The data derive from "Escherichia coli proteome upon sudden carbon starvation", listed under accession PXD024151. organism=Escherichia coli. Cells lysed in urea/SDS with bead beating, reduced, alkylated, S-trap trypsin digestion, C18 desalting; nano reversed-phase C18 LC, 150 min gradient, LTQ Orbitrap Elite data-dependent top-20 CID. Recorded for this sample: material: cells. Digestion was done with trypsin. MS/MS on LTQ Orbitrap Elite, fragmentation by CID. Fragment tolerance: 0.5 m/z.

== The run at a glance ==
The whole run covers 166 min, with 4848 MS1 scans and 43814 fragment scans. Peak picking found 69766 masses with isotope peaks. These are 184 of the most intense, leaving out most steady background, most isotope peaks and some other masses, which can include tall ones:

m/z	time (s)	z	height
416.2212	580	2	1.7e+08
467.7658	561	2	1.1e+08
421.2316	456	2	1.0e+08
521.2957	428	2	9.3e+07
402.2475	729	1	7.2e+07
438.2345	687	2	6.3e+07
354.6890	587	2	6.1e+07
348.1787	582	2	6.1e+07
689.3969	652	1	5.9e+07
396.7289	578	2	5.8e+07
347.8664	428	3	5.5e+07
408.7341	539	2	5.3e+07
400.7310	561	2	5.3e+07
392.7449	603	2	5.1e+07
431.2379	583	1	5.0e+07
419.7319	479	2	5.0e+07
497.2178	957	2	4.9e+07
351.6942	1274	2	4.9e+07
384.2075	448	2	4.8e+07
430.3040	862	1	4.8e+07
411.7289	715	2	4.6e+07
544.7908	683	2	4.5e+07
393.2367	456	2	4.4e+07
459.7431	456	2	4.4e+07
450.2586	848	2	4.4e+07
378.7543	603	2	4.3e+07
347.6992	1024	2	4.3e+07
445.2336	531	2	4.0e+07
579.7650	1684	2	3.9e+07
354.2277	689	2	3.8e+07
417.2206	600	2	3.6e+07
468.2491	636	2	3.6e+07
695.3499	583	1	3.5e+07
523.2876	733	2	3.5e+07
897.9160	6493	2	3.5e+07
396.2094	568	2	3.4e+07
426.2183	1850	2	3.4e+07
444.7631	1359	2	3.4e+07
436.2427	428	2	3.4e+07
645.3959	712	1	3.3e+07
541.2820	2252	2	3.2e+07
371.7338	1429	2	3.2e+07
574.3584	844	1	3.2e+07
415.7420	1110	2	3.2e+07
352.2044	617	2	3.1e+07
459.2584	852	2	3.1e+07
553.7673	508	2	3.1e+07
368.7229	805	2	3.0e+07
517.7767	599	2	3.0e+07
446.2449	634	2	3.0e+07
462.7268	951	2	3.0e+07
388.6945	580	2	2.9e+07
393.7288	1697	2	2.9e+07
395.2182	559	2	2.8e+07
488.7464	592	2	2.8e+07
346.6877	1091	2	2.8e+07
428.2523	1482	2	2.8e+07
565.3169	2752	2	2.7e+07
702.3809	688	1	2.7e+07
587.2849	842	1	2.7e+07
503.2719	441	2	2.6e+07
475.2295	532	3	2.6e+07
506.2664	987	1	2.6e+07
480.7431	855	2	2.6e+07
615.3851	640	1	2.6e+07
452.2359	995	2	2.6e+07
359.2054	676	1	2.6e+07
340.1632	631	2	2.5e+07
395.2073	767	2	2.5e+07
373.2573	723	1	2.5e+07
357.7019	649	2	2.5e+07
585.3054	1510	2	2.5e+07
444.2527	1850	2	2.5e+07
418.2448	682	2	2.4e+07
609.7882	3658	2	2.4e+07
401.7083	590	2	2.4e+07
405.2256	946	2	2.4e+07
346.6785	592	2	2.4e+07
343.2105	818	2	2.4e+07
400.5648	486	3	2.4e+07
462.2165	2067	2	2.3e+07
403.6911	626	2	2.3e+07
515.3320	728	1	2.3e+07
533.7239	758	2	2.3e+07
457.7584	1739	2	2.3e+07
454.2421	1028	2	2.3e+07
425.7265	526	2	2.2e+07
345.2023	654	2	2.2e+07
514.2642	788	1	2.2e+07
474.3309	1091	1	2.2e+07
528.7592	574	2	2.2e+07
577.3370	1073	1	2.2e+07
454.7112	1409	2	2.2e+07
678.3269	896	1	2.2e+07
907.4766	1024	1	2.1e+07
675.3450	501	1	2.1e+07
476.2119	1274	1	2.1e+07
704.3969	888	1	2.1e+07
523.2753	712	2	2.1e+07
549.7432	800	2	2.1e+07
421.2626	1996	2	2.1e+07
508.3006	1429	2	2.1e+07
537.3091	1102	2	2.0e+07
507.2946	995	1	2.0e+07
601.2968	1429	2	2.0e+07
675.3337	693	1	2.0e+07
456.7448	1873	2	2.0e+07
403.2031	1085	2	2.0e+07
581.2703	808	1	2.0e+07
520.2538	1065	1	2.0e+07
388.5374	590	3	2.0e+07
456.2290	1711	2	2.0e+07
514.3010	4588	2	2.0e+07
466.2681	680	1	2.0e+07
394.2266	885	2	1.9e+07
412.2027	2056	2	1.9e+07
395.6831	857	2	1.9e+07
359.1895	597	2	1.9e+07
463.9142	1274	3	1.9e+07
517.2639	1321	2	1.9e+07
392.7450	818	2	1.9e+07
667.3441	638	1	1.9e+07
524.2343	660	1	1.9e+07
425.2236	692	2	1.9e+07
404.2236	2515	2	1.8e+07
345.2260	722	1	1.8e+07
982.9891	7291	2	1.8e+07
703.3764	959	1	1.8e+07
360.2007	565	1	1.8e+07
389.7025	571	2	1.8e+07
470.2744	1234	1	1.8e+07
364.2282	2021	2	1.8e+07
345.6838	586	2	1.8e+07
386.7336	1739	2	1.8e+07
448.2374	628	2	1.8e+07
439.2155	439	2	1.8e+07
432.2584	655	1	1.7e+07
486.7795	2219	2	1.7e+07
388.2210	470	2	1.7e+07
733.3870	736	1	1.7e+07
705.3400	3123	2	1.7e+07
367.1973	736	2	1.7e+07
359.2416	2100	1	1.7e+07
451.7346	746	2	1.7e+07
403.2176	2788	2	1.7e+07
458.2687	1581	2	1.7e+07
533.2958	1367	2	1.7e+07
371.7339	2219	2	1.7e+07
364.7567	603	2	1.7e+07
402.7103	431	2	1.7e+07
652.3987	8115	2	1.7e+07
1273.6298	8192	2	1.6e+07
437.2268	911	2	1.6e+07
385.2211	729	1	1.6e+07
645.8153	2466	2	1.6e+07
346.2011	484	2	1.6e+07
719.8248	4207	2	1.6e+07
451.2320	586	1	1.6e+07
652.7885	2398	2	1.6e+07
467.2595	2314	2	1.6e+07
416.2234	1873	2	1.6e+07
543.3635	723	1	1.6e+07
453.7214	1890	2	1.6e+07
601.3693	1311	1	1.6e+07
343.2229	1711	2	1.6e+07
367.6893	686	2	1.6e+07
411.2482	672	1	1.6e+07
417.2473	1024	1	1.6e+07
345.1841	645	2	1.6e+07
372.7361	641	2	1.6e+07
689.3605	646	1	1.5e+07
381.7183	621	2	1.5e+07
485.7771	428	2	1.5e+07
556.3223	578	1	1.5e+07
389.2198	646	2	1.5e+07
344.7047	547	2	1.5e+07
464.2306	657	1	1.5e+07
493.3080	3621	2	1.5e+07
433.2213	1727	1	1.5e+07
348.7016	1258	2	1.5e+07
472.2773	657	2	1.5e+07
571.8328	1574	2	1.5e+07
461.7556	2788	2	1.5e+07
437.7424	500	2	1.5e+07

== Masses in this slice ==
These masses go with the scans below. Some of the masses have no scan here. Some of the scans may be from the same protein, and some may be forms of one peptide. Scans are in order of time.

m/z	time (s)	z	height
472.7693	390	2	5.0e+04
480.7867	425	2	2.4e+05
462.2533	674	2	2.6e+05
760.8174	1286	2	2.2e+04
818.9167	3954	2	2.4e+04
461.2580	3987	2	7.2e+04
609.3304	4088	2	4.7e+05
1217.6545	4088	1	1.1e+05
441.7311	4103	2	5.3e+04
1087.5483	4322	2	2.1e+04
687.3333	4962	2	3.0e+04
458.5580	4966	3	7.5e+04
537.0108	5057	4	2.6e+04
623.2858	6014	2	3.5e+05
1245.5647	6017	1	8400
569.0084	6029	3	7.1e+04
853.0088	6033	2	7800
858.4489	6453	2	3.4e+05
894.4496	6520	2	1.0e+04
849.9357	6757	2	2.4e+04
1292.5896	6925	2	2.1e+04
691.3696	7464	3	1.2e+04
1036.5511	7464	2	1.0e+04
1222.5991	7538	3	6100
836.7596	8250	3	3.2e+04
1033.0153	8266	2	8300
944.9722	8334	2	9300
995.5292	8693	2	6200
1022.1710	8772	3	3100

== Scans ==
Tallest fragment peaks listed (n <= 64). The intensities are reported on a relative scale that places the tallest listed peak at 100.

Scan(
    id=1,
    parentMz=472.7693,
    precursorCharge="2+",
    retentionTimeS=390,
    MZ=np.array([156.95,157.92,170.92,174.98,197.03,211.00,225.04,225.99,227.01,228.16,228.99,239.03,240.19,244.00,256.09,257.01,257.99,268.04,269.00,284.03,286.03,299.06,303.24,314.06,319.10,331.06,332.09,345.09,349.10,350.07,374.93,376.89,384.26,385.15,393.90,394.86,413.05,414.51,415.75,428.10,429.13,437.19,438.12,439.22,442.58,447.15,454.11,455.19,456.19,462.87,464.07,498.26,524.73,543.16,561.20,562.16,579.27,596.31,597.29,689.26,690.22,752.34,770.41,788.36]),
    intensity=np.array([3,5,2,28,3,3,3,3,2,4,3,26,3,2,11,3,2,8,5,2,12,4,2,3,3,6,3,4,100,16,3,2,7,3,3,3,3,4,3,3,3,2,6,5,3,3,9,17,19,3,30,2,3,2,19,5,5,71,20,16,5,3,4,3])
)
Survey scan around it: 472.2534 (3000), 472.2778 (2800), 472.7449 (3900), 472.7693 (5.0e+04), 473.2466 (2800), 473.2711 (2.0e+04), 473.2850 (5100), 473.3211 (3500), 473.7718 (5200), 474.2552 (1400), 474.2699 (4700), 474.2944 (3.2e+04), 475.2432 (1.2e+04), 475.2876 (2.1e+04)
Peak assignments: 174.98 -> y1, 228.16 -> a2, 239.03 -> b2-17, 256.09 -> b2, 331.06 -> y3-18, 349.10 -> y3, 350.07 -> y3 isotope, 384.26 -> b3, 385.15 -> b3 isotope, 447.15 -> y4-17, 543.16 -> y5-18, 561.20 -> y5, 562.16 -> y5 isotope, 579.27 -> b5-17, 596.31 -> b5, 597.29 -> b5 isotope, 689.26 -> y6, 690.22 -> y6 isotope, 752.34 -> b7-18, 770.41 -> b7
Leading candidate: VRKPDSSR [0.99]

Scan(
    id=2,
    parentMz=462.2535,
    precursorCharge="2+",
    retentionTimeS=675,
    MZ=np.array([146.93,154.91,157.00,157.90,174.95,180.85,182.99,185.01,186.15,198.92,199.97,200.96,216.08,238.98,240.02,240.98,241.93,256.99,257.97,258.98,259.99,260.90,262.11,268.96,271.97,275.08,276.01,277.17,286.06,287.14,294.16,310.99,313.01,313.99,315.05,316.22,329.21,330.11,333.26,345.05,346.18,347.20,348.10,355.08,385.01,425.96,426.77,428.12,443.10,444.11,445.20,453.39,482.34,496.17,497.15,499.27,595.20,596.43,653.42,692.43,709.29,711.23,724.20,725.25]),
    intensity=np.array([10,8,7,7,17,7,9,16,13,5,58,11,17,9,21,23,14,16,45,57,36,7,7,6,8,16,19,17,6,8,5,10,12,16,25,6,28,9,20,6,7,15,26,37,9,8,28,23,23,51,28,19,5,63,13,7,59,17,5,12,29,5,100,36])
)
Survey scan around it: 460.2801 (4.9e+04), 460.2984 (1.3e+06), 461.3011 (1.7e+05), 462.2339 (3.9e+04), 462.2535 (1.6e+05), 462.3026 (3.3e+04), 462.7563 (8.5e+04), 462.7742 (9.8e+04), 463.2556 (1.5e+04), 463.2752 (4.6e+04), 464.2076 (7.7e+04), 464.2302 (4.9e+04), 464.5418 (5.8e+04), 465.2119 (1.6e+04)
Peak assignments: 157.00 -> y1-18, 157.90 -> y1-17, 174.95 -> y1, 182.99 -> b2-17, 199.97 -> b2, 310.99 -> b3-18, 315.05 -> y3-18, 329.21 -> b3, 333.26 -> y3, 426.77 -> y7^2+, 428.12 -> b4, 453.39 -> precursor-18^2+, 496.17 -> y4, 497.15 -> y4 isotope, 595.20 -> y5, 724.20 -> y6, 725.25 -> y6 isotope
Leading candidate: AKEVYSAR [0.99]

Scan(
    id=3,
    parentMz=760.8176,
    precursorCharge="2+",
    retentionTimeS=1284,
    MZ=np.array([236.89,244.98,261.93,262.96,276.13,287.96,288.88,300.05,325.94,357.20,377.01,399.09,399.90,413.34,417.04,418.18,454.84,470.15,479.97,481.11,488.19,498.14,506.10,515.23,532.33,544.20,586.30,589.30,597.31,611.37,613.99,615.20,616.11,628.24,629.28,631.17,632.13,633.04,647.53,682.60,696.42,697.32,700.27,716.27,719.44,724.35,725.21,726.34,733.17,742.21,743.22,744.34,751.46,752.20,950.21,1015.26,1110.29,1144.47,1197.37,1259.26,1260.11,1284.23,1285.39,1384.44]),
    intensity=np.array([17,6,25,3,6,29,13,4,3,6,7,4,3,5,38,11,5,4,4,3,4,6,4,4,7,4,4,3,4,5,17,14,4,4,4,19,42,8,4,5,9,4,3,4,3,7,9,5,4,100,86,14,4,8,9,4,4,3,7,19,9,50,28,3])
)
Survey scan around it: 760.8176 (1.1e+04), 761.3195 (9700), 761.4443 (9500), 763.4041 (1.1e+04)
Peak assignments: 236.89 -> b2, 244.98 -> y2-17, 261.93 -> y2, 377.01 -> y3, 506.10 -> y4, 733.17 -> y6, 950.21 -> y8, 1015.26 -> b9, 1110.29 -> y9, 1197.37 -> y10, 1259.26 -> b11, 1260.11 -> b11 isotope, 1284.23 -> y11, 1285.39 -> y11 isotope
Leading candidate: HVSSC(cam)GC(cam)NIEDSR [0.99]

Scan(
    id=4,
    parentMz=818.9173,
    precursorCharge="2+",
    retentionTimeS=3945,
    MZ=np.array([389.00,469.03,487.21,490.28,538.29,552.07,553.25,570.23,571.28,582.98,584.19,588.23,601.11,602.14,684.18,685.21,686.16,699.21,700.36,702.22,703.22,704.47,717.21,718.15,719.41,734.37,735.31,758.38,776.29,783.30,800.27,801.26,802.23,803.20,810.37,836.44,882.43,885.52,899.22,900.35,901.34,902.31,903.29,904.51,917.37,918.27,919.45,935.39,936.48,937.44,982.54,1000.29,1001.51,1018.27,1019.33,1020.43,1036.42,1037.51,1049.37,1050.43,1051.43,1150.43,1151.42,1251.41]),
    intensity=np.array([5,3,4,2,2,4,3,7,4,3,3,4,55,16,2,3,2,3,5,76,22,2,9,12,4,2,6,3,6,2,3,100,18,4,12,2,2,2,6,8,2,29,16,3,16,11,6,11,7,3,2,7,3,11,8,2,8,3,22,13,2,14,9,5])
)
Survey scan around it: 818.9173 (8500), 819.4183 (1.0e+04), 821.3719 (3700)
Peak assignments: 389.00 -> y4, 469.03 -> b5-18, 487.21 -> b5, 570.23 -> b6-18, 584.19 -> y6-17, 588.23 -> b6, 601.11 -> y6, 602.14 -> y6 isotope, 684.18 -> y7-18, 685.21 -> y7-17, 702.22 -> y7, 703.22 -> y7 isotope, 717.21 -> b7-18, 718.15 -> b7-17, 735.31 -> b7, 783.30 -> y8-18, 801.26 -> y8, 802.23 -> y8 isotope, 836.44 -> b8, 902.31 -> y9, 903.29 -> y9 isotope, 917.37 -> b9-18, 918.27 -> b9-18 isotope, 935.39 -> b9, 936.48 -> b9 isotope, 1036.42 -> b10, 1037.51 -> b10 isotope, 1049.37 -> y10, 1050.43 -> y10 isotope, 1150.43 -> y11, 1151.42 -> y11 isotope, 1251.41 -> y12
Leading candidate: LASNTTFTVTPDANGK [0.99]

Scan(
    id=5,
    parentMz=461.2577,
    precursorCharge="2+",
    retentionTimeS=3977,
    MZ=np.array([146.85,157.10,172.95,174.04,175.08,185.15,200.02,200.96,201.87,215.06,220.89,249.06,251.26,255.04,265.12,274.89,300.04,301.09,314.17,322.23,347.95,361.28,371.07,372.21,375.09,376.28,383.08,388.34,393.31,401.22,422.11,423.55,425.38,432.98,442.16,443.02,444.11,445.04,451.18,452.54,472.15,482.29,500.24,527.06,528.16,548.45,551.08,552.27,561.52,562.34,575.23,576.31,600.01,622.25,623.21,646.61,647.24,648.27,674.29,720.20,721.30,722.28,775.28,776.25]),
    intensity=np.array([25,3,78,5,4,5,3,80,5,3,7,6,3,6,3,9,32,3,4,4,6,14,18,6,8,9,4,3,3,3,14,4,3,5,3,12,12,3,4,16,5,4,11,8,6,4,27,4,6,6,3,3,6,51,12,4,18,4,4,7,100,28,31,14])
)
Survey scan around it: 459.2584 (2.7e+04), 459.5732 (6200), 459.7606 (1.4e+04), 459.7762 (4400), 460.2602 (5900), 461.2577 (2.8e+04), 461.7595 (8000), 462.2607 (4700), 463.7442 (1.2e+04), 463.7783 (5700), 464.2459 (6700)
Peak assignments: 146.85 -> y1, 172.95 -> a2, 200.96 -> b2, 274.89 -> y2, 300.04 -> b3, 361.28 -> y6^2+, 371.07 -> b4, 372.21 -> b4 isotope, 422.11 -> y3, 472.15 -> a5, 500.24 -> b5, 551.08 -> y4, 552.27 -> y4 isotope, 622.25 -> y5, 623.21 -> y5 isotope, 647.24 -> b6, 648.27 -> b6 isotope, 721.30 -> y6, 722.28 -> y6 isotope, 775.28 -> b7, 776.25 -> b7 isotope
Leading candidate: SIVAEFKQ [0.99]

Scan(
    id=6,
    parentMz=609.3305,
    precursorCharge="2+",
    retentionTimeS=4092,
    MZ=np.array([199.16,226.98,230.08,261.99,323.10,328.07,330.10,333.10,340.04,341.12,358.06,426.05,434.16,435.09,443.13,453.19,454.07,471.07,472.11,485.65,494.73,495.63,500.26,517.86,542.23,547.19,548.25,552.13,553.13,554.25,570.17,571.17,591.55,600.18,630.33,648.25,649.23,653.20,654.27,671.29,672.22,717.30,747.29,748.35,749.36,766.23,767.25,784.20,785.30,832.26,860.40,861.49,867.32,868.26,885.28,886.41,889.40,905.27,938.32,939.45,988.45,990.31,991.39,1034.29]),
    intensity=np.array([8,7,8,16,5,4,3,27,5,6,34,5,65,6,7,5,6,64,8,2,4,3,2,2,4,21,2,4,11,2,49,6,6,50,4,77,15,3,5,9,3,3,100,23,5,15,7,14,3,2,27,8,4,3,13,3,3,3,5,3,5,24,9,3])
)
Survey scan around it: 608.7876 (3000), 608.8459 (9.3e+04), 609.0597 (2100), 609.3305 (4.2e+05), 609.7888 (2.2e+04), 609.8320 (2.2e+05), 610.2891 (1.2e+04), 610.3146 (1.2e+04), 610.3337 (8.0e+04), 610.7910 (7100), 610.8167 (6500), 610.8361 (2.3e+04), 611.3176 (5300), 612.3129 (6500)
Peak assignments: 230.08 -> b2, 261.99 -> y2, 330.10 -> a3, 333.10 -> y3, 340.04 -> b3-18, 341.12 -> b3-17, 358.06 -> b3, 434.16 -> y4, 435.09 -> y4 isotope, 443.13 -> a4, 453.19 -> b4-18, 454.07 -> b4-17, 471.07 -> b4, 472.11 -> b4 isotope, 494.73 -> y9^2+, 547.19 -> y5, 548.25 -> y5 isotope, 552.13 -> b5-18, 553.13 -> b5-17, 554.25 -> b5-17 isotope, 570.17 -> b5, 571.17 -> b5 isotope, 600.18 -> precursor-18^2+, 630.33 -> y6-18, 648.25 -> y6, 649.23 -> y6 isotope, 653.20 -> b6-18, 654.27 -> b6-17, 671.29 -> b6, 672.22 -> b6 isotope, 747.29 -> y7, 748.35 -> y7 isotope, 766.23 -> b7-18, 784.20 -> b7, 785.30 -> b7 isotope, 860.40 -> y8, 861.49 -> y8 isotope, 867.32 -> b8-18, 885.28 -> b8, 886.41 -> b8 isotope, 938.32 -> b9-18, 988.45 -> y9
Leading candidate: DNQIVTLTASR [0.99]

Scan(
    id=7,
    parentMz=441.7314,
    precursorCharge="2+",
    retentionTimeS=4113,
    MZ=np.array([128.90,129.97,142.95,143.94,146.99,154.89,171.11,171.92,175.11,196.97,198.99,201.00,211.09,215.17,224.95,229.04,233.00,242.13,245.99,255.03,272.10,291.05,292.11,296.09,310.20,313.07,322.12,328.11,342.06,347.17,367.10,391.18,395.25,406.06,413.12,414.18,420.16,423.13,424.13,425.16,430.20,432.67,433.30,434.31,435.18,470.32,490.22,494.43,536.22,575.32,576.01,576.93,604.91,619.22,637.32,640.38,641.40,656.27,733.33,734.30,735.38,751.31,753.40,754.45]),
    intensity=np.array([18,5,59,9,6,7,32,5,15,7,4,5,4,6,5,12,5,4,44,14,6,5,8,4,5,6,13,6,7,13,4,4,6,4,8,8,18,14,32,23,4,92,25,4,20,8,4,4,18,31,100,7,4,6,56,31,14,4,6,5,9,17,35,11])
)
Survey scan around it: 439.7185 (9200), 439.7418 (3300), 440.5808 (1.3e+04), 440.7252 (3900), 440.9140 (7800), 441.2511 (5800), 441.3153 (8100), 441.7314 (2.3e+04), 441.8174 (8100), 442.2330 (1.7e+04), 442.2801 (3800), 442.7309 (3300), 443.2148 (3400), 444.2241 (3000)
Peak assignments: 175.11 -> y1, 229.04 -> b2-17, 245.99 -> b2, 322.12 -> y2, 347.17 -> b3, 420.16 -> a4, 430.20 -> b4-18, 432.67 -> precursor-18^2+, 435.18 -> y3, 536.22 -> y4, 619.22 -> y5-18, 637.32 -> y5, 733.33 -> y6-18, 751.31 -> y6
Leading candidate: MNTTLFR [0.99]

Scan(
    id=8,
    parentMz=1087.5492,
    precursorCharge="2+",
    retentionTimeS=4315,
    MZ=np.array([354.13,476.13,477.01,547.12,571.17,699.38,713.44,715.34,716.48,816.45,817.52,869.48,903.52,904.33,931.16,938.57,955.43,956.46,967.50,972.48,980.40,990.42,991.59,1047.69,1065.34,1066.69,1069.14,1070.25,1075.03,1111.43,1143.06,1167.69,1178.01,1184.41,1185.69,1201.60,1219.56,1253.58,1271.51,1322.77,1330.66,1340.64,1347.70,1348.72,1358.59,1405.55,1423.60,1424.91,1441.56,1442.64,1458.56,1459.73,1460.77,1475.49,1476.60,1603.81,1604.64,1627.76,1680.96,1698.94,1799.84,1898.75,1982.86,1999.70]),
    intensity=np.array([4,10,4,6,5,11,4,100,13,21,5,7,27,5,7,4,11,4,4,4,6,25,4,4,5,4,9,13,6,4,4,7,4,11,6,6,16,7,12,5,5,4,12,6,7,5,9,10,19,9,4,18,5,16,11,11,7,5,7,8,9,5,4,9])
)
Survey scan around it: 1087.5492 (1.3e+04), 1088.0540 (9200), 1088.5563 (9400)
Peak assignments: 476.13 -> y4, 477.01 -> y4 isotope, 547.12 -> y5, 571.17 -> b5, 699.38 -> b6, 715.34 -> y7, 716.48 -> y7 isotope, 816.45 -> y8, 817.52 -> y8 isotope, 903.52 -> y9, 904.33 -> y9 isotope, 931.16 -> y17^2+, 938.57 -> b8-17, 955.43 -> b8, 956.46 -> b8 isotope, 972.48 -> y10-18, 990.42 -> y10, 991.59 -> y10 isotope, 1065.34 -> b9-18, 1167.69 -> b10-17, 1184.41 -> b10, 1201.60 -> y12-18, 1219.56 -> y12, 1253.58 -> b11-18, 1271.51 -> b11, 1340.64 -> b12-18, 1347.70 -> y13, 1348.72 -> y13 isotope, 1358.59 -> b12, 1441.56 -> b13-18, 1458.56 -> y14-17, 1459.73 -> b13, 1460.77 -> b13 isotope, 1475.49 -> y14, 1476.60 -> y14 isotope, 1603.81 -> y15, 1604.64 -> y15 isotope, 1627.76 -> b15, 1680.96 -> b16-18, 1698.94 -> b16, 1799.84 -> b17, 1898.75 -> b18, 1982.86 -> b19-17, 1999.70 -> b19
Leading candidate: LEAAWQQQQTSSTPAATVTR [0.99]

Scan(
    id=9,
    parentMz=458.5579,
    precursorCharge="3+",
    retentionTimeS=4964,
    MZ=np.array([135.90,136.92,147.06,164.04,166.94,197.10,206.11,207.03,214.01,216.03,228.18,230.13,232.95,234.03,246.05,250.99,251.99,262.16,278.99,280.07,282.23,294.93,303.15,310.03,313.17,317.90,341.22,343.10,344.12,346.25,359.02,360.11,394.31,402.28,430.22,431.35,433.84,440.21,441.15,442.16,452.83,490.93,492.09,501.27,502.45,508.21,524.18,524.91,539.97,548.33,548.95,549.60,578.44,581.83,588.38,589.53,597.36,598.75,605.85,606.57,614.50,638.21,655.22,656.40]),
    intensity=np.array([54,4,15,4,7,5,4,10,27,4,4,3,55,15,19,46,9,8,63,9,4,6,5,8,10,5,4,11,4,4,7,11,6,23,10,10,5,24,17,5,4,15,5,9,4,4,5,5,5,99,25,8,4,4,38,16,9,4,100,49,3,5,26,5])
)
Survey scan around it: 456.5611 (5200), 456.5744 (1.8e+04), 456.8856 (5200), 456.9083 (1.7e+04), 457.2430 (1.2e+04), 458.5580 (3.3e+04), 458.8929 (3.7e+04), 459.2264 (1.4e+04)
Peak assignments: 147.06 -> y1, 250.99 -> a2, 278.99 -> b2, 303.15 -> y2, 360.11 -> y6^2+ or y9-18^3+, 402.28 -> y3, 433.84 -> y7^2+, 490.93 -> y8^2+, 501.27 -> y4, 502.45 -> y4 isotope, 508.21 -> b4, 548.33 -> y9^2+, 588.38 -> y5, 589.53 -> y5 isotope, 605.85 -> y10^2+, 655.22 -> b5, 656.40 -> b5 isotope
Leading candidate: YDDNFMSVVRK [0.99]

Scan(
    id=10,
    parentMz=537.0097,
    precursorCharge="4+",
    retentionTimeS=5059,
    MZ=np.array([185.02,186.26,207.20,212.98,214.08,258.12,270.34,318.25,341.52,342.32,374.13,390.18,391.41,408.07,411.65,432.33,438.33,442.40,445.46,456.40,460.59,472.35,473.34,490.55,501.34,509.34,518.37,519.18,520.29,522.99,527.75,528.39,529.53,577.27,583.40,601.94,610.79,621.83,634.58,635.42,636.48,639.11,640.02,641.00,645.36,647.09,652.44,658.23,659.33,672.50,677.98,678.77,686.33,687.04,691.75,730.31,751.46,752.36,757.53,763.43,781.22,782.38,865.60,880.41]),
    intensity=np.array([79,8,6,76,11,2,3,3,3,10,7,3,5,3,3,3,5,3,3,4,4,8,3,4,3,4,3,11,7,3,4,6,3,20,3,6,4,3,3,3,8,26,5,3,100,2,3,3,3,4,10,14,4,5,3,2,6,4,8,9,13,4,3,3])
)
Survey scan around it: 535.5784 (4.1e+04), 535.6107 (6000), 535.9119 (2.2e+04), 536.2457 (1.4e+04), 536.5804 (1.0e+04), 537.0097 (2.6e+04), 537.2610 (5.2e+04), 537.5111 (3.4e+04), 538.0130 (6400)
Peak assignments: 185.02 -> a2, 212.98 -> b2, 342.32 -> b3, 432.33 -> y4, 636.48 -> y6, 645.36 -> y17^3+, 751.46 -> y7
Leading candidate: LVEGDHNIDC(cam)KIDGFGPMK [0.95]

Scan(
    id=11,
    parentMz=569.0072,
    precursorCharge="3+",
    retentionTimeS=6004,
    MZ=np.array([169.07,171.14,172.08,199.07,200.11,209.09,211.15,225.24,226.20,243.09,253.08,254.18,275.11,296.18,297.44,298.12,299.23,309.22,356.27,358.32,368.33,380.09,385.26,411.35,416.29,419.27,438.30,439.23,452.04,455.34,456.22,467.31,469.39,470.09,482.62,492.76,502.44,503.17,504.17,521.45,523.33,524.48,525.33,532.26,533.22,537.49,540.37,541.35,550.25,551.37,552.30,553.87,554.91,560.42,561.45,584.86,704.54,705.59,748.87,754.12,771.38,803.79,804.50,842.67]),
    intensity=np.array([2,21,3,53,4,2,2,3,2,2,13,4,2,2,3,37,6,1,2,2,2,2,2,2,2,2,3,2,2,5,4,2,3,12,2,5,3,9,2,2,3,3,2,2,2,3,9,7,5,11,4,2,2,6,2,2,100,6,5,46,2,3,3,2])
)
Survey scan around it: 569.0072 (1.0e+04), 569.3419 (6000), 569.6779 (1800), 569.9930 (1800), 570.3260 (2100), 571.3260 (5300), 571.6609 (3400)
Peak assignments: 171.14 -> a2, 199.07 -> b2, 298.12 -> b3, 416.29 -> y3, 470.09 -> y13^3+, 492.76 -> y8^2+, 503.17 -> y14^3+, 537.49 -> b6, 584.86 -> y10^2+, 704.54 -> y13^2+, 754.12 -> y14^2+
Leading candidate: VVVPAAIAPEINDKIR [0.90]

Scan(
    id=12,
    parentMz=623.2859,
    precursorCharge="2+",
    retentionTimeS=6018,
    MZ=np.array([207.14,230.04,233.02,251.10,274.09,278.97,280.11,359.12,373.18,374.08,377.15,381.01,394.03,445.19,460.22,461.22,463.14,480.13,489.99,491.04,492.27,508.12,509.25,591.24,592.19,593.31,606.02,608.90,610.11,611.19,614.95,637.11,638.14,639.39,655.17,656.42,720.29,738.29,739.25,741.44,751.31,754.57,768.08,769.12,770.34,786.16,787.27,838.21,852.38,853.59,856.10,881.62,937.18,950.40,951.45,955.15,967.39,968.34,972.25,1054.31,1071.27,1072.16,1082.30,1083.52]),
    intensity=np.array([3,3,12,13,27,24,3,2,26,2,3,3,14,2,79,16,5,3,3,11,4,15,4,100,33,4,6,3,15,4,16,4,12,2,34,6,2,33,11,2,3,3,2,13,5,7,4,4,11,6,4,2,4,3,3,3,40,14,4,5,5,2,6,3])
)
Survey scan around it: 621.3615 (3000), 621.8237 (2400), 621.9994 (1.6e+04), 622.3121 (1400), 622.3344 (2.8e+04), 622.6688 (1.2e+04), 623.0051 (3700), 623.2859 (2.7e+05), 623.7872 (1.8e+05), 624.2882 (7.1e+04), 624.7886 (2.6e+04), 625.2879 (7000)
Relative to scan 9, this peptide measures about 128.09 Da lighter. Shared peaks include that scan's b2, b4 and b5. Shifted by that mass: scan 9's y3 to 274.09 (y2 here), y4 to 373.18 (y3 here), y5 to 460.22 (y4 here).
Peak assignments: 251.10 -> a2, 274.09 -> y2, 278.97 -> b2, 373.18 -> y3, 374.08 -> y3 isotope, 394.03 -> b3, 460.22 -> y4, 461.22 -> y4 isotope, 480.13 -> a4, 489.99 -> b4-18, 491.04 -> b4-17, 508.12 -> b4, 509.25 -> b4 isotope, 591.24 -> y5, 592.19 -> y5 isotope, 614.95 -> precursor-17^2+, 637.11 -> b5-18, 638.14 -> b5-17, 655.17 -> b5, 720.29 -> y6-18, 738.29 -> y6, 739.25 -> y6 isotope, 768.08 -> b6-18, 769.12 -> b6-17, 786.16 -> b6, 787.27 -> b6 isotope, 852.38 -> y7, 856.10 -> b7-17, 950.40 -> y8-17, 967.39 -> y8, 968.34 -> y8 isotope, 972.25 -> b8, 1054.31 -> b9-17, 1071.27 -> b9, 1072.16 -> b9 isotope
Leading candidate: YDDNFMSVVR [0.99]

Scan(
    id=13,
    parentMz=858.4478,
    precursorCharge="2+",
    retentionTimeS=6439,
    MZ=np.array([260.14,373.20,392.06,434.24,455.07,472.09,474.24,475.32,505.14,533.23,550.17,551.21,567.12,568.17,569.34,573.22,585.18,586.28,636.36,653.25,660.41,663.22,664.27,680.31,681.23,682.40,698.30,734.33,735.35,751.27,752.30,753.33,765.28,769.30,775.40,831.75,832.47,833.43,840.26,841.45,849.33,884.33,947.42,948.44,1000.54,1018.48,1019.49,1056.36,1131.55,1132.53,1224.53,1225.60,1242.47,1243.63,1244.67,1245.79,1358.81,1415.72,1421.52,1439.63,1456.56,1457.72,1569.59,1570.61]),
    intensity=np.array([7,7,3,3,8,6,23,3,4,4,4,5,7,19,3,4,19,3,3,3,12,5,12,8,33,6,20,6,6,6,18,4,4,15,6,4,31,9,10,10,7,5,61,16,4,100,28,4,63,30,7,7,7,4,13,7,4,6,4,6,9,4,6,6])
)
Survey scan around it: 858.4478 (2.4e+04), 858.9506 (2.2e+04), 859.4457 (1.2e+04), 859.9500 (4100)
Peak assignments: 260.14 -> y2, 373.20 -> y3, 455.07 -> b5-17, 472.09 -> b5, 474.24 -> y4, 475.32 -> y4 isotope, 567.12 -> b6-18, 568.17 -> b6-17, 569.34 -> b6-17 isotope, 573.22 -> y5, 585.18 -> b6, 586.28 -> b6 isotope, 660.41 -> y6, 680.31 -> b7-18, 681.23 -> b7-17, 682.40 -> b7-17 isotope, 698.30 -> b7, 751.27 -> b8-18, 752.30 -> b8-17, 753.33 -> b8-17 isotope, 765.28 -> y15^2+, 769.30 -> b8, 775.40 -> y7, 832.47 -> y8, 833.43 -> y8 isotope, 849.33 -> precursor-18^2+, 884.33 -> b9, 947.42 -> y9, 948.44 -> y9 isotope, 1000.54 -> y10-18, 1018.48 -> y10, 1019.49 -> y10 isotope, 1056.36 -> b11, 1131.55 -> y11, 1132.53 -> y11 isotope, 1224.53 -> b13-18, 1242.47 -> b13, 1243.63 -> b13 isotope, 1244.67 -> y12, 1245.79 -> y12 isotope, 1358.81 -> y13, 1415.72 -> y14, 1439.63 -> b15-17, 1456.56 -> b15, 1457.72 -> b15 isotope, 1569.59 -> b16, 1570.61 -> b16 isotope
Leading candidate: DANGNLLADGDSVTIIK [0.99]

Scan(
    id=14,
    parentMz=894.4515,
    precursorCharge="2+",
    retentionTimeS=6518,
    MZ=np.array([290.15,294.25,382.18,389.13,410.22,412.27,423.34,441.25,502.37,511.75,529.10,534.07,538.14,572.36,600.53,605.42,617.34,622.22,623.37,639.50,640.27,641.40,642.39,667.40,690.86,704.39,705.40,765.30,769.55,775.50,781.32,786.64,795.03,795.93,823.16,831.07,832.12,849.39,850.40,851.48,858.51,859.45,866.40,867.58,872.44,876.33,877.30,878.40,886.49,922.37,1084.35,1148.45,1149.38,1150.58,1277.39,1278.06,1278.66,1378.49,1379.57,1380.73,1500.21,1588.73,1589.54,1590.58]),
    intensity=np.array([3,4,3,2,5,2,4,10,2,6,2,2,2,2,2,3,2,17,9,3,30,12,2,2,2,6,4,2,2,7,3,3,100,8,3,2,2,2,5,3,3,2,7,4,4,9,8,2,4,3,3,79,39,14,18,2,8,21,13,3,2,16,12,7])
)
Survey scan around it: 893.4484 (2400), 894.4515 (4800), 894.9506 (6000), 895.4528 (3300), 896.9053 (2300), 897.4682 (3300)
Peak assignments: 290.15 -> y2, 382.18 -> a4, 389.13 -> y3, 410.22 -> b4, 502.37 -> y4, 617.34 -> y5, 622.22 -> b6-18, 639.50 -> y11^2+, 640.27 -> b6, 641.40 -> b6 isotope, 704.39 -> y6, 775.50 -> y7, 795.03 -> y14^2+, 849.39 -> b8-17, 866.40 -> b8, 867.58 -> b8 isotope, 922.37 -> y8, 1084.35 -> b10, 1148.45 -> y10, 1149.38 -> y10 isotope, 1277.39 -> y11, 1378.49 -> y12, 1379.57 -> y12 isotope, 1588.73 -> y14, 1589.54 -> y14 isotope
Leading candidate: AQPITEPEFASDIVDR [0.99]

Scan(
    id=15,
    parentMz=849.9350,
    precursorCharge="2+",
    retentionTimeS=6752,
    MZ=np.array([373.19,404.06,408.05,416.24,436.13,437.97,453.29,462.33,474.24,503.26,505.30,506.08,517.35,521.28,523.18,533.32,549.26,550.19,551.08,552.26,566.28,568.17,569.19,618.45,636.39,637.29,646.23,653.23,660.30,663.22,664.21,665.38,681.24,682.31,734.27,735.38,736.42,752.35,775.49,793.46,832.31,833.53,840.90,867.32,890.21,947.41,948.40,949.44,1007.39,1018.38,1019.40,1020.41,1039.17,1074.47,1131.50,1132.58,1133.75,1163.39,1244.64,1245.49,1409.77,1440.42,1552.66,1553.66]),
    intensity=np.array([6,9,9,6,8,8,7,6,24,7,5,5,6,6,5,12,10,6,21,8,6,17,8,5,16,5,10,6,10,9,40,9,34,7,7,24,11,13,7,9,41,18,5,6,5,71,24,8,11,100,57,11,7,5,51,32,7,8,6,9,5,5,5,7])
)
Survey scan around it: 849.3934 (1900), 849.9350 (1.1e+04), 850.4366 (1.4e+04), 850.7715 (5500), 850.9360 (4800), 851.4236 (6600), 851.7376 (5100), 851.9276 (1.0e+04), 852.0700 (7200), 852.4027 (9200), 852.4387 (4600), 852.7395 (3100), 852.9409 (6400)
Peak assignments: 373.19 -> y3, 437.97 -> b5-17, 474.24 -> y4, 551.08 -> b6-17, 552.26 -> b6-17 isotope, 566.28 -> y11^2+, 568.17 -> b6, 569.19 -> b6 isotope, 653.23 -> a7, 660.30 -> y6, 663.22 -> b7-18, 664.21 -> b7-17, 665.38 -> b7-17 isotope, 681.24 -> b7, 682.31 -> b7 isotope, 734.27 -> b8-18, 752.35 -> b8, 775.49 -> y7, 832.31 -> y8, 840.90 -> precursor-18^2+, 867.32 -> b9, 947.41 -> y9, 948.40 -> y9 isotope, 1018.38 -> y10, 1019.40 -> y10 isotope, 1131.50 -> y11, 1132.58 -> y11 isotope, 1244.64 -> y12, 1552.66 -> b16
Leading candidate: DAN(-nh3)GNLLADGDSVTIIK [0.35]; else DANGN(-nh3)LLADGDSVTIIK [0.35]

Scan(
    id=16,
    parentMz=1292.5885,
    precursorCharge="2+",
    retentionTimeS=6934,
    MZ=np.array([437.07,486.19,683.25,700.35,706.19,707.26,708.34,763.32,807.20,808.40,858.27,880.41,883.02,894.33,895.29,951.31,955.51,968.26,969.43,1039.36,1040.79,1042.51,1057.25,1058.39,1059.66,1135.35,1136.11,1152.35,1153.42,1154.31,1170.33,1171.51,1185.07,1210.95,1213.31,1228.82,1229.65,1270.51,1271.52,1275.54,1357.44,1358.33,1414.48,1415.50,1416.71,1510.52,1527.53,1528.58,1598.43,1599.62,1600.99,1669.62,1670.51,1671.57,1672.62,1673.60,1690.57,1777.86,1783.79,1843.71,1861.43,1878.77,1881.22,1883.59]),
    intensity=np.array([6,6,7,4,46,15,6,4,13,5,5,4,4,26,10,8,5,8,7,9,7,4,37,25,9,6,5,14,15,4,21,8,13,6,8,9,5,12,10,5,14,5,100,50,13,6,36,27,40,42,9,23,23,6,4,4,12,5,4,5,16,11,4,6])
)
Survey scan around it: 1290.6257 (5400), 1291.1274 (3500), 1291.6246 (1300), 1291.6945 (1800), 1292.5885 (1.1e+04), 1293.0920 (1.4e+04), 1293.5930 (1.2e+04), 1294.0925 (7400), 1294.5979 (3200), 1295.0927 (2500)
Peak assignments: 437.07 -> y3, 683.25 -> b7-18, 706.19 -> y6, 707.26 -> y6 isotope, 807.20 -> y7, 894.33 -> y8, 895.29 -> y8 isotope, 968.26 -> b10-18, 1039.36 -> b11-18, 1057.25 -> y9 or b11, 1152.35 -> b12-18, 1153.42 -> b12-17, 1154.31 -> b12-17 isotope, 1170.33 -> b12, 1171.51 -> b12 isotope, 1185.07 -> y23^2+, 1213.31 -> y11, 1228.82 -> y24^2+, 1270.51 -> y12, 1271.52 -> y12 isotope, 1357.44 -> y13, 1358.33 -> y13 isotope, 1414.48 -> y14, 1415.50 -> y14 isotope, 1527.53 -> y15, 1528.58 -> y15 isotope, 1598.43 -> y16, 1599.62 -> y16 isotope, 1669.62 -> y17, 1670.51 -> y17 isotope, 1690.57 -> b18, 1777.86 -> b19, 1878.77 -> b20, 1883.59 -> y19
Leading candidate: GASPC(cam)NNTLAAIGSGGVYSTPGDMMR [0.99]

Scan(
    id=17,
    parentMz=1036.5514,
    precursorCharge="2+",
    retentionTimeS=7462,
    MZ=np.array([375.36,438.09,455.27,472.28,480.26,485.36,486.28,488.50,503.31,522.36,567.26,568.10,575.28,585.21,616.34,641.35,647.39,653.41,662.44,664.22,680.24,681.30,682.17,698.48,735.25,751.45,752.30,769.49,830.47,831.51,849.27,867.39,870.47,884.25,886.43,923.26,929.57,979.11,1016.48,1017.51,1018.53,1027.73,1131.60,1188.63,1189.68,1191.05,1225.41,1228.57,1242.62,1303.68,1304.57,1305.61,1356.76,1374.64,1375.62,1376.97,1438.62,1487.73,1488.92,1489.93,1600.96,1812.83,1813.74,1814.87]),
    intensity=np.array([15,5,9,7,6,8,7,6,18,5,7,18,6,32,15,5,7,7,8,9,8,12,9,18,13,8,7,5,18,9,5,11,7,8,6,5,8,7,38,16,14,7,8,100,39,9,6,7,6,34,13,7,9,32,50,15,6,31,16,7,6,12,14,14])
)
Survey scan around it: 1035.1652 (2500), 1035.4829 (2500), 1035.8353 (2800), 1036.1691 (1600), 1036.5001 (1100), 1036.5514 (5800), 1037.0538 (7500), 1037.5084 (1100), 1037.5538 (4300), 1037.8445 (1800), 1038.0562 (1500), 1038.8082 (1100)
Compared with scan 13, the neutral mass is about 356.21 Da heavier. The peaks in common include that scan's b5, b6, b7, b8, b9 and b13. Shifted by that mass: that scan's b15 to 1812.83 (b18 here), y2 to 616.34 (y5 here), y4 to 830.47 (y7 here), y5 to 929.57 (y8 here), y6 to 1016.48 (y9 here).
Peak assignments: 375.36 -> y3, 472.28 -> b5, 503.31 -> y4, 567.26 -> b6-18, 568.10 -> b6-17, 585.21 -> b6, 616.34 -> y5, 680.24 -> b7-18, 681.30 -> b7-17, 698.48 -> b7, 751.45 -> b8-18, 769.49 -> b8, 830.47 -> y7, 831.51 -> y7 isotope, 867.39 -> b9-17, 884.25 -> b9, 886.43 -> y17^2+, 923.26 -> b10-18, 929.57 -> y8, 979.11 -> y19^2+, 1016.48 -> y9, 1017.51 -> y9 isotope, 1027.73 -> precursor-18^2+, 1131.60 -> y10, 1188.63 -> y11, 1189.68 -> y11 isotope, 1225.41 -> b13-17, 1242.62 -> b13, 1303.68 -> y12, 1304.57 -> y12 isotope, 1356.76 -> y13-18, 1374.64 -> y13, 1438.62 -> b15-18, 1487.73 -> y14, 1488.92 -> y14 isotope, 1600.96 -> y15, 1812.83 -> b18, 1813.74 -> b18 isotope
Leading candidate: DANGNLLADGDSVTIIKDLK [0.99]

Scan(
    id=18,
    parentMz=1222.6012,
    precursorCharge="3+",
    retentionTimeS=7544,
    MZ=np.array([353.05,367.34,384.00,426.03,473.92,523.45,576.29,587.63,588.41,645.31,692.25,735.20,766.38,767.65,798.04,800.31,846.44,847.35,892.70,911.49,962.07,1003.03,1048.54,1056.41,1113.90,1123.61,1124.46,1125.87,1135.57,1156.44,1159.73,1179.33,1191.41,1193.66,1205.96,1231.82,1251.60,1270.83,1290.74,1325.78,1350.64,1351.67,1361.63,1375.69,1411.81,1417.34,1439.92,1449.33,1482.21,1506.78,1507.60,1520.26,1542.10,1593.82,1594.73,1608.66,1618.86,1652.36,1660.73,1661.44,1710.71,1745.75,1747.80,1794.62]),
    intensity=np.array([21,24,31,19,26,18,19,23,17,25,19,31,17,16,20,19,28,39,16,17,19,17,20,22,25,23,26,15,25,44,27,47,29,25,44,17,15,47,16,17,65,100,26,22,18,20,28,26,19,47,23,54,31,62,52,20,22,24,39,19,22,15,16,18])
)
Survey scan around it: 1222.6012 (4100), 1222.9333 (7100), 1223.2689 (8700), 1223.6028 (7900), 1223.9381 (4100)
Peak assignments: 576.29 -> b6, 846.44 -> b9, 1123.61 -> y9, 1350.64 -> y11, 1361.63 -> y24^2+, 1506.78 -> y13, 1507.60 -> y13 isotope, 1593.82 -> y14, 1594.73 -> y14 isotope, 1660.73 -> y30^2+
Leading candidate: TSSATQGNVVTQLSNQQQSISGVNLDEEYGNLQR [0.90]

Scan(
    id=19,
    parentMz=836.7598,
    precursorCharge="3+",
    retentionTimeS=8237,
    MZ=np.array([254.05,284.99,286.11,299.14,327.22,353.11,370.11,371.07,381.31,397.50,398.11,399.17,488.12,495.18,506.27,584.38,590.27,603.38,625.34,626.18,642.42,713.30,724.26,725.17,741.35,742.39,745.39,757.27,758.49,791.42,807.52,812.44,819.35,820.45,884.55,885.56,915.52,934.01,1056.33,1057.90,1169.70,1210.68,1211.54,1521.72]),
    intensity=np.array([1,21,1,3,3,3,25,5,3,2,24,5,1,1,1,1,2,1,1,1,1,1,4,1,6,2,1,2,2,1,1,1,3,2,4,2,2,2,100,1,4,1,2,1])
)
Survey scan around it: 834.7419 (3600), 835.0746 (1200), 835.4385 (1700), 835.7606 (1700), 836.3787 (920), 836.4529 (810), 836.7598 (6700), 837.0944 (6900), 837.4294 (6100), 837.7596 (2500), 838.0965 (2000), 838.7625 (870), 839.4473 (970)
Peak assignments: 284.99 -> b3, 353.11 -> y6^2+, 370.11 -> a4, 381.31 -> b4-17, 398.11 -> b4, 399.17 -> b4 isotope, 724.26 -> b7-17, 725.17 -> b7-17 isotope, 741.35 -> b7, 742.39 -> b7 isotope, 819.35 -> y7-17, 884.55 -> y17^2+, 934.01 -> y18^2+, 1056.33 -> y20^2+, 1169.70 -> y22^2+
Leading candidate: VANLPFVGSDVLASAAC(cam)MDKDVTK [0.90]

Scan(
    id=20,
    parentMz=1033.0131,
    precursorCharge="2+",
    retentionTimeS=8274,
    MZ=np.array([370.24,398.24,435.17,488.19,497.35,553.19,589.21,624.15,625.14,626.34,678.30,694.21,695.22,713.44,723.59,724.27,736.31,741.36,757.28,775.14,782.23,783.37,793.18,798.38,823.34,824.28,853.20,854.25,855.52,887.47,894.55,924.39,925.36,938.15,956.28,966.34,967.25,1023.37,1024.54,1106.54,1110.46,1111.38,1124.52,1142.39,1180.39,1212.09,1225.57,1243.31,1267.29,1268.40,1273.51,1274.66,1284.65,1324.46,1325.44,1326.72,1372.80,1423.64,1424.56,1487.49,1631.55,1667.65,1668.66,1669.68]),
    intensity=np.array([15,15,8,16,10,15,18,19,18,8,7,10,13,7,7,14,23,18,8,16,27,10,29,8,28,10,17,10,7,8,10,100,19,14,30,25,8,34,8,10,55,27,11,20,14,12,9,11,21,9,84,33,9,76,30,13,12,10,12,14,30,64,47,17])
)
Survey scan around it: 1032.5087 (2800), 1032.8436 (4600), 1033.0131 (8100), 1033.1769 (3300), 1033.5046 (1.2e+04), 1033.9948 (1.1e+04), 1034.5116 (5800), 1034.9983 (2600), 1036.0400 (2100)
Peak assignments: 370.24 -> a4, 398.24 -> b4, 553.19 -> y4, 624.15 -> y5, 678.30 -> y6-17, 695.22 -> y6, 713.44 -> a7, 724.27 -> b7-17, 741.36 -> b7, 782.23 -> y7, 783.37 -> y7 isotope, 798.38 -> b8, 853.20 -> y8, 854.25 -> y8 isotope, 966.34 -> y9, 967.25 -> y9 isotope, 1180.39 -> y11, 1324.46 -> y13, 1325.44 -> y13 isotope, 1423.64 -> y14 or b15-18, 1424.56 -> b15-17, 1667.65 -> y16, 1668.66 -> y16 isotope
Leading candidate: VANLPFVGSDVLASAAC(cam)MDK [0.99]

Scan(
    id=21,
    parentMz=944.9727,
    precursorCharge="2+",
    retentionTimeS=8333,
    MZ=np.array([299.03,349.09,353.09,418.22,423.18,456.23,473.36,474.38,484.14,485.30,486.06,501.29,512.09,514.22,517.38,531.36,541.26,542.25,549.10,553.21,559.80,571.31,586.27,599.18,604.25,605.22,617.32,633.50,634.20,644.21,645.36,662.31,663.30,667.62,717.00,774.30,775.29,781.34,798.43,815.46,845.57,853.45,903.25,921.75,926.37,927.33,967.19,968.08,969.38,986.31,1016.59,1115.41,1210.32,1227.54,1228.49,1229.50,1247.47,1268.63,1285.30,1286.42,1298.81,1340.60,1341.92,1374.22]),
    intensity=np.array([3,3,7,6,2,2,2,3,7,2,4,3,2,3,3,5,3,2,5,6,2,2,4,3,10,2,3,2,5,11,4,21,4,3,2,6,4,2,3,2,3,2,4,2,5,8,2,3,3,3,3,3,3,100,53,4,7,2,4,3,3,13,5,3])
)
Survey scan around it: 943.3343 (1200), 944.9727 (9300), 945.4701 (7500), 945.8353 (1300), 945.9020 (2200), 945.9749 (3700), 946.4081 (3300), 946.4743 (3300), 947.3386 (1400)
Peak assignments: 349.09 -> b3, 549.10 -> b5, 586.27 -> y5-18, 604.25 -> y5, 605.22 -> y5 isotope, 634.20 -> a6, 644.21 -> b6-18, 645.36 -> b6-18 isotope, 662.31 -> b6, 663.30 -> b6 isotope, 774.30 -> y7, 775.29 -> y7 isotope, 969.38 -> b9-17, 986.31 -> b9, 1016.59 -> y9, 1115.41 -> b10, 1227.54 -> y11, 1228.49 -> y11 isotope, 1340.60 -> y12
Leading candidate: GMC(cam)SLIPNLEGISDNIR [0.99]

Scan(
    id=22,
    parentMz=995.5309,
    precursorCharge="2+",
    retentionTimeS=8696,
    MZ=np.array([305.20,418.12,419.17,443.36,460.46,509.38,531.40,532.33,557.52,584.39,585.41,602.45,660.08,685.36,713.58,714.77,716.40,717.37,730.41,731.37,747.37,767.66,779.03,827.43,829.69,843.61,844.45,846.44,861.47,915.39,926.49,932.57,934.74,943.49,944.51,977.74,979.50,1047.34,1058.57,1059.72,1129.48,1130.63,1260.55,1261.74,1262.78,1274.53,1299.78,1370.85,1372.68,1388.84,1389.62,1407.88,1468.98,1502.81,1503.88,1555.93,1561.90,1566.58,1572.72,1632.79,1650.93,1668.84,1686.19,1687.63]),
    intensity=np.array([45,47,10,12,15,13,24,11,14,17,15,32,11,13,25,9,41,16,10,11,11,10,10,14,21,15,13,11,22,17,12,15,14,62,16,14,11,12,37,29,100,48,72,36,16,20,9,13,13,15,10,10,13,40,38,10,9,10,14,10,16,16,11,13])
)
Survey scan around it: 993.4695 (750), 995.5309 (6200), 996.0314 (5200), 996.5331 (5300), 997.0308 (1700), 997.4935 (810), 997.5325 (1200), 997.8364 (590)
Peak assignments: 305.20 -> y3, 418.12 -> y4, 419.17 -> y4 isotope, 531.40 -> y5, 532.33 -> y5 isotope, 584.39 -> b6-18 or y6-18, 602.45 -> y6 or b6, 716.40 -> y7, 717.37 -> y7 isotope, 730.41 -> b7, 829.69 -> y8, 861.47 -> b8, 915.39 -> b9-17, 926.49 -> y9-17, 932.57 -> b9, 943.49 -> y9, 944.51 -> y9 isotope, 1047.34 -> b10, 1058.57 -> y10, 1059.72 -> y10 isotope, 1129.48 -> y11, 1130.63 -> y11 isotope, 1260.55 -> y12, 1261.74 -> y12 isotope, 1274.53 -> b12, 1388.84 -> y13 or b13, 1502.81 -> y14, 1503.88 -> y14 isotope, 1572.72 -> b15, 1632.79 -> y15-17, 1668.84 -> b16-17
Leading candidate: LGVAFNQMADNINALIASK [0.99]

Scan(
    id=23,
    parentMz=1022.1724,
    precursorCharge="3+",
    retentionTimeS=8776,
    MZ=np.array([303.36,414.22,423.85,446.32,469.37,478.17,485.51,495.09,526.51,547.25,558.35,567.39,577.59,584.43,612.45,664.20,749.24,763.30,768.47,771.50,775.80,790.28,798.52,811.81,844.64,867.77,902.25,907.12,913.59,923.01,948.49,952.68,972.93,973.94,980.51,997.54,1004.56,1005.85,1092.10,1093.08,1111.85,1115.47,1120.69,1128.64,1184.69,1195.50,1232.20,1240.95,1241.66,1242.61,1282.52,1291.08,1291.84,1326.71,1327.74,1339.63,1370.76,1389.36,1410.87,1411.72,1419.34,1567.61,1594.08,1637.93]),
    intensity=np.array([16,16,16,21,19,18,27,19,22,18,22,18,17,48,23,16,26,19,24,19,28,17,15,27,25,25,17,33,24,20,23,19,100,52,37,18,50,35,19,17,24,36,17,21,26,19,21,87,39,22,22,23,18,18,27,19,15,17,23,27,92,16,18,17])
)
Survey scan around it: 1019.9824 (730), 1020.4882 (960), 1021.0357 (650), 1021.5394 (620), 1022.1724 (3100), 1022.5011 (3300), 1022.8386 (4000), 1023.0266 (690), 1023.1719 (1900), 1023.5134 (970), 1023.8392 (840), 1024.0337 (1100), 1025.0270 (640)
Peak assignments: 414.22 -> b4, 584.43 -> b6 or y15^3+, 768.47 -> y6-18 or b8-17, 798.52 -> b16-18^2+, 923.01 -> y25^3+, 980.51 -> b10-17, 997.54 -> b10, 1195.50 -> b12-18, 1232.20 -> y22-18^2+, 1240.95 -> y22^2+, 1291.08 -> y23^2+, 1419.34 -> y26^2+, 1637.93 -> y14
Leading candidate: NIADAVNSVLTDTIADM(ox)SQDTSIHEFIK [0.60]

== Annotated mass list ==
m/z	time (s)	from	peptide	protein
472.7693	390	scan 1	VRKPDSSR	rlmE
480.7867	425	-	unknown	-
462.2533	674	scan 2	AKEVYSAR	ratA
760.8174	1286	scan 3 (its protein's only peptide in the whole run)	HVSSC(cam)GC(cam)NIEDSR	gcvR (rests on one peptide)
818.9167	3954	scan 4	LASNTTFTVTPDANGK	flgK
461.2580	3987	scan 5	SIVAEFKQ	ybgC
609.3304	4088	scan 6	DNQIVTLTASR	yajG
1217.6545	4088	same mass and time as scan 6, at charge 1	DNQIVTLTASR	yajG
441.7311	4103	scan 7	MNTTLFR	ybgC
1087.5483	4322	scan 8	LEAAWQQQQTSSTPAATVTR	ypdB
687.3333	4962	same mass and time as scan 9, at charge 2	YDDNFMSVVRK	mglB
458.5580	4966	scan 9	YDDNFMSVVRK	mglB
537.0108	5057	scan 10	LVEGDHNIDC(cam)KIDGFGPMK	yjdM
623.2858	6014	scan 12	YDDNFMSVVR	mglB
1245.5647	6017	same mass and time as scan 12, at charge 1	YDDNFMSVVR	mglB
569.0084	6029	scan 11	VVVPAAIAPEINDKIR	ddlA
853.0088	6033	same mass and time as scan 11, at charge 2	VVVPAAIAPEINDKIR	ddlA
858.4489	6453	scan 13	DANGNLLADGDSVTIIK	yjdM
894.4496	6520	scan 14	AQPITEPEFASDIVDR	ampH
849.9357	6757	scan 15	DAN(-nh3)GNLLADGDSVTIIK (only a guess)	yjdM, if the peptide is right
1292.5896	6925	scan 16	GASPC(cam)NNTLAAIGSGGVYSTPGDMMR	ampH
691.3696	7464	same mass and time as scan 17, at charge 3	DANGNLLADGDSVTIIKDLK	yjdM
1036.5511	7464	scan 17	DANGNLLADGDSVTIIKDLK	yjdM
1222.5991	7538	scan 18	TSSATQGNVVTQLSNQQQSISGVNLDEEYGNLQR	flgK
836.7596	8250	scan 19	VANLPFVGSDVLASAAC(cam)MDKDVTK	ddlA
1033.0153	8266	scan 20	VANLPFVGSDVLASAAC(cam)MDK	ddlA
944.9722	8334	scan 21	GMC(cam)SLIPNLEGISDNIR	ppk
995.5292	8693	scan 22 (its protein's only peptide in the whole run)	LGVAFNQMADNINALIASK	rstB (rests on one peptide)
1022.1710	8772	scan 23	NIADAVNSVLTDTIADM(ox)SQDTSIHEFIK (uncertain)	yajG, if the peptide is right

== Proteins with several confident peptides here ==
- Scans 4 and 18: 2 peptides of Flagellar hook-associated protein 1 (flgK, P33235). These scans cover residues 376-391 and 488-521 of its 547 residues.
- Scans 5 and 7: 2 peptides of Acyl-CoA thioester hydrolase YbgC (ybgC, P0A8Z5). These scans cover residues 1-7 and 127-134 of its 134 residues.
- Scans 9 and 12: 2 peptides of D-galactose/methyl-galactoside binding periplasmic protein MglB (mglB, P0AEE5). These scans cover residues 35-45 of its 332 residues.
- Scans 10, 13 and 17: 3 peptides of Protein YjdM (yjdM, P0AFJ3). These scans cover residues 46-65 and 84-102 of its 111 residues. Scan 15 may belong here too.
- Scans 11, 19 and 20: 3 peptides of D-alanine--D-alanine ligase A (ddlA, P0A6J9). These scans cover residues 122-145 and 268-283 of its 364 residues.
- Scans 14 and 16: 2 peptides of D-alanyl-D-alanine-carboxypeptidase/endopeptidase AmpH (ampH, P0AD71). These scans cover residues 22-37 and 238-263 of its 385 residues.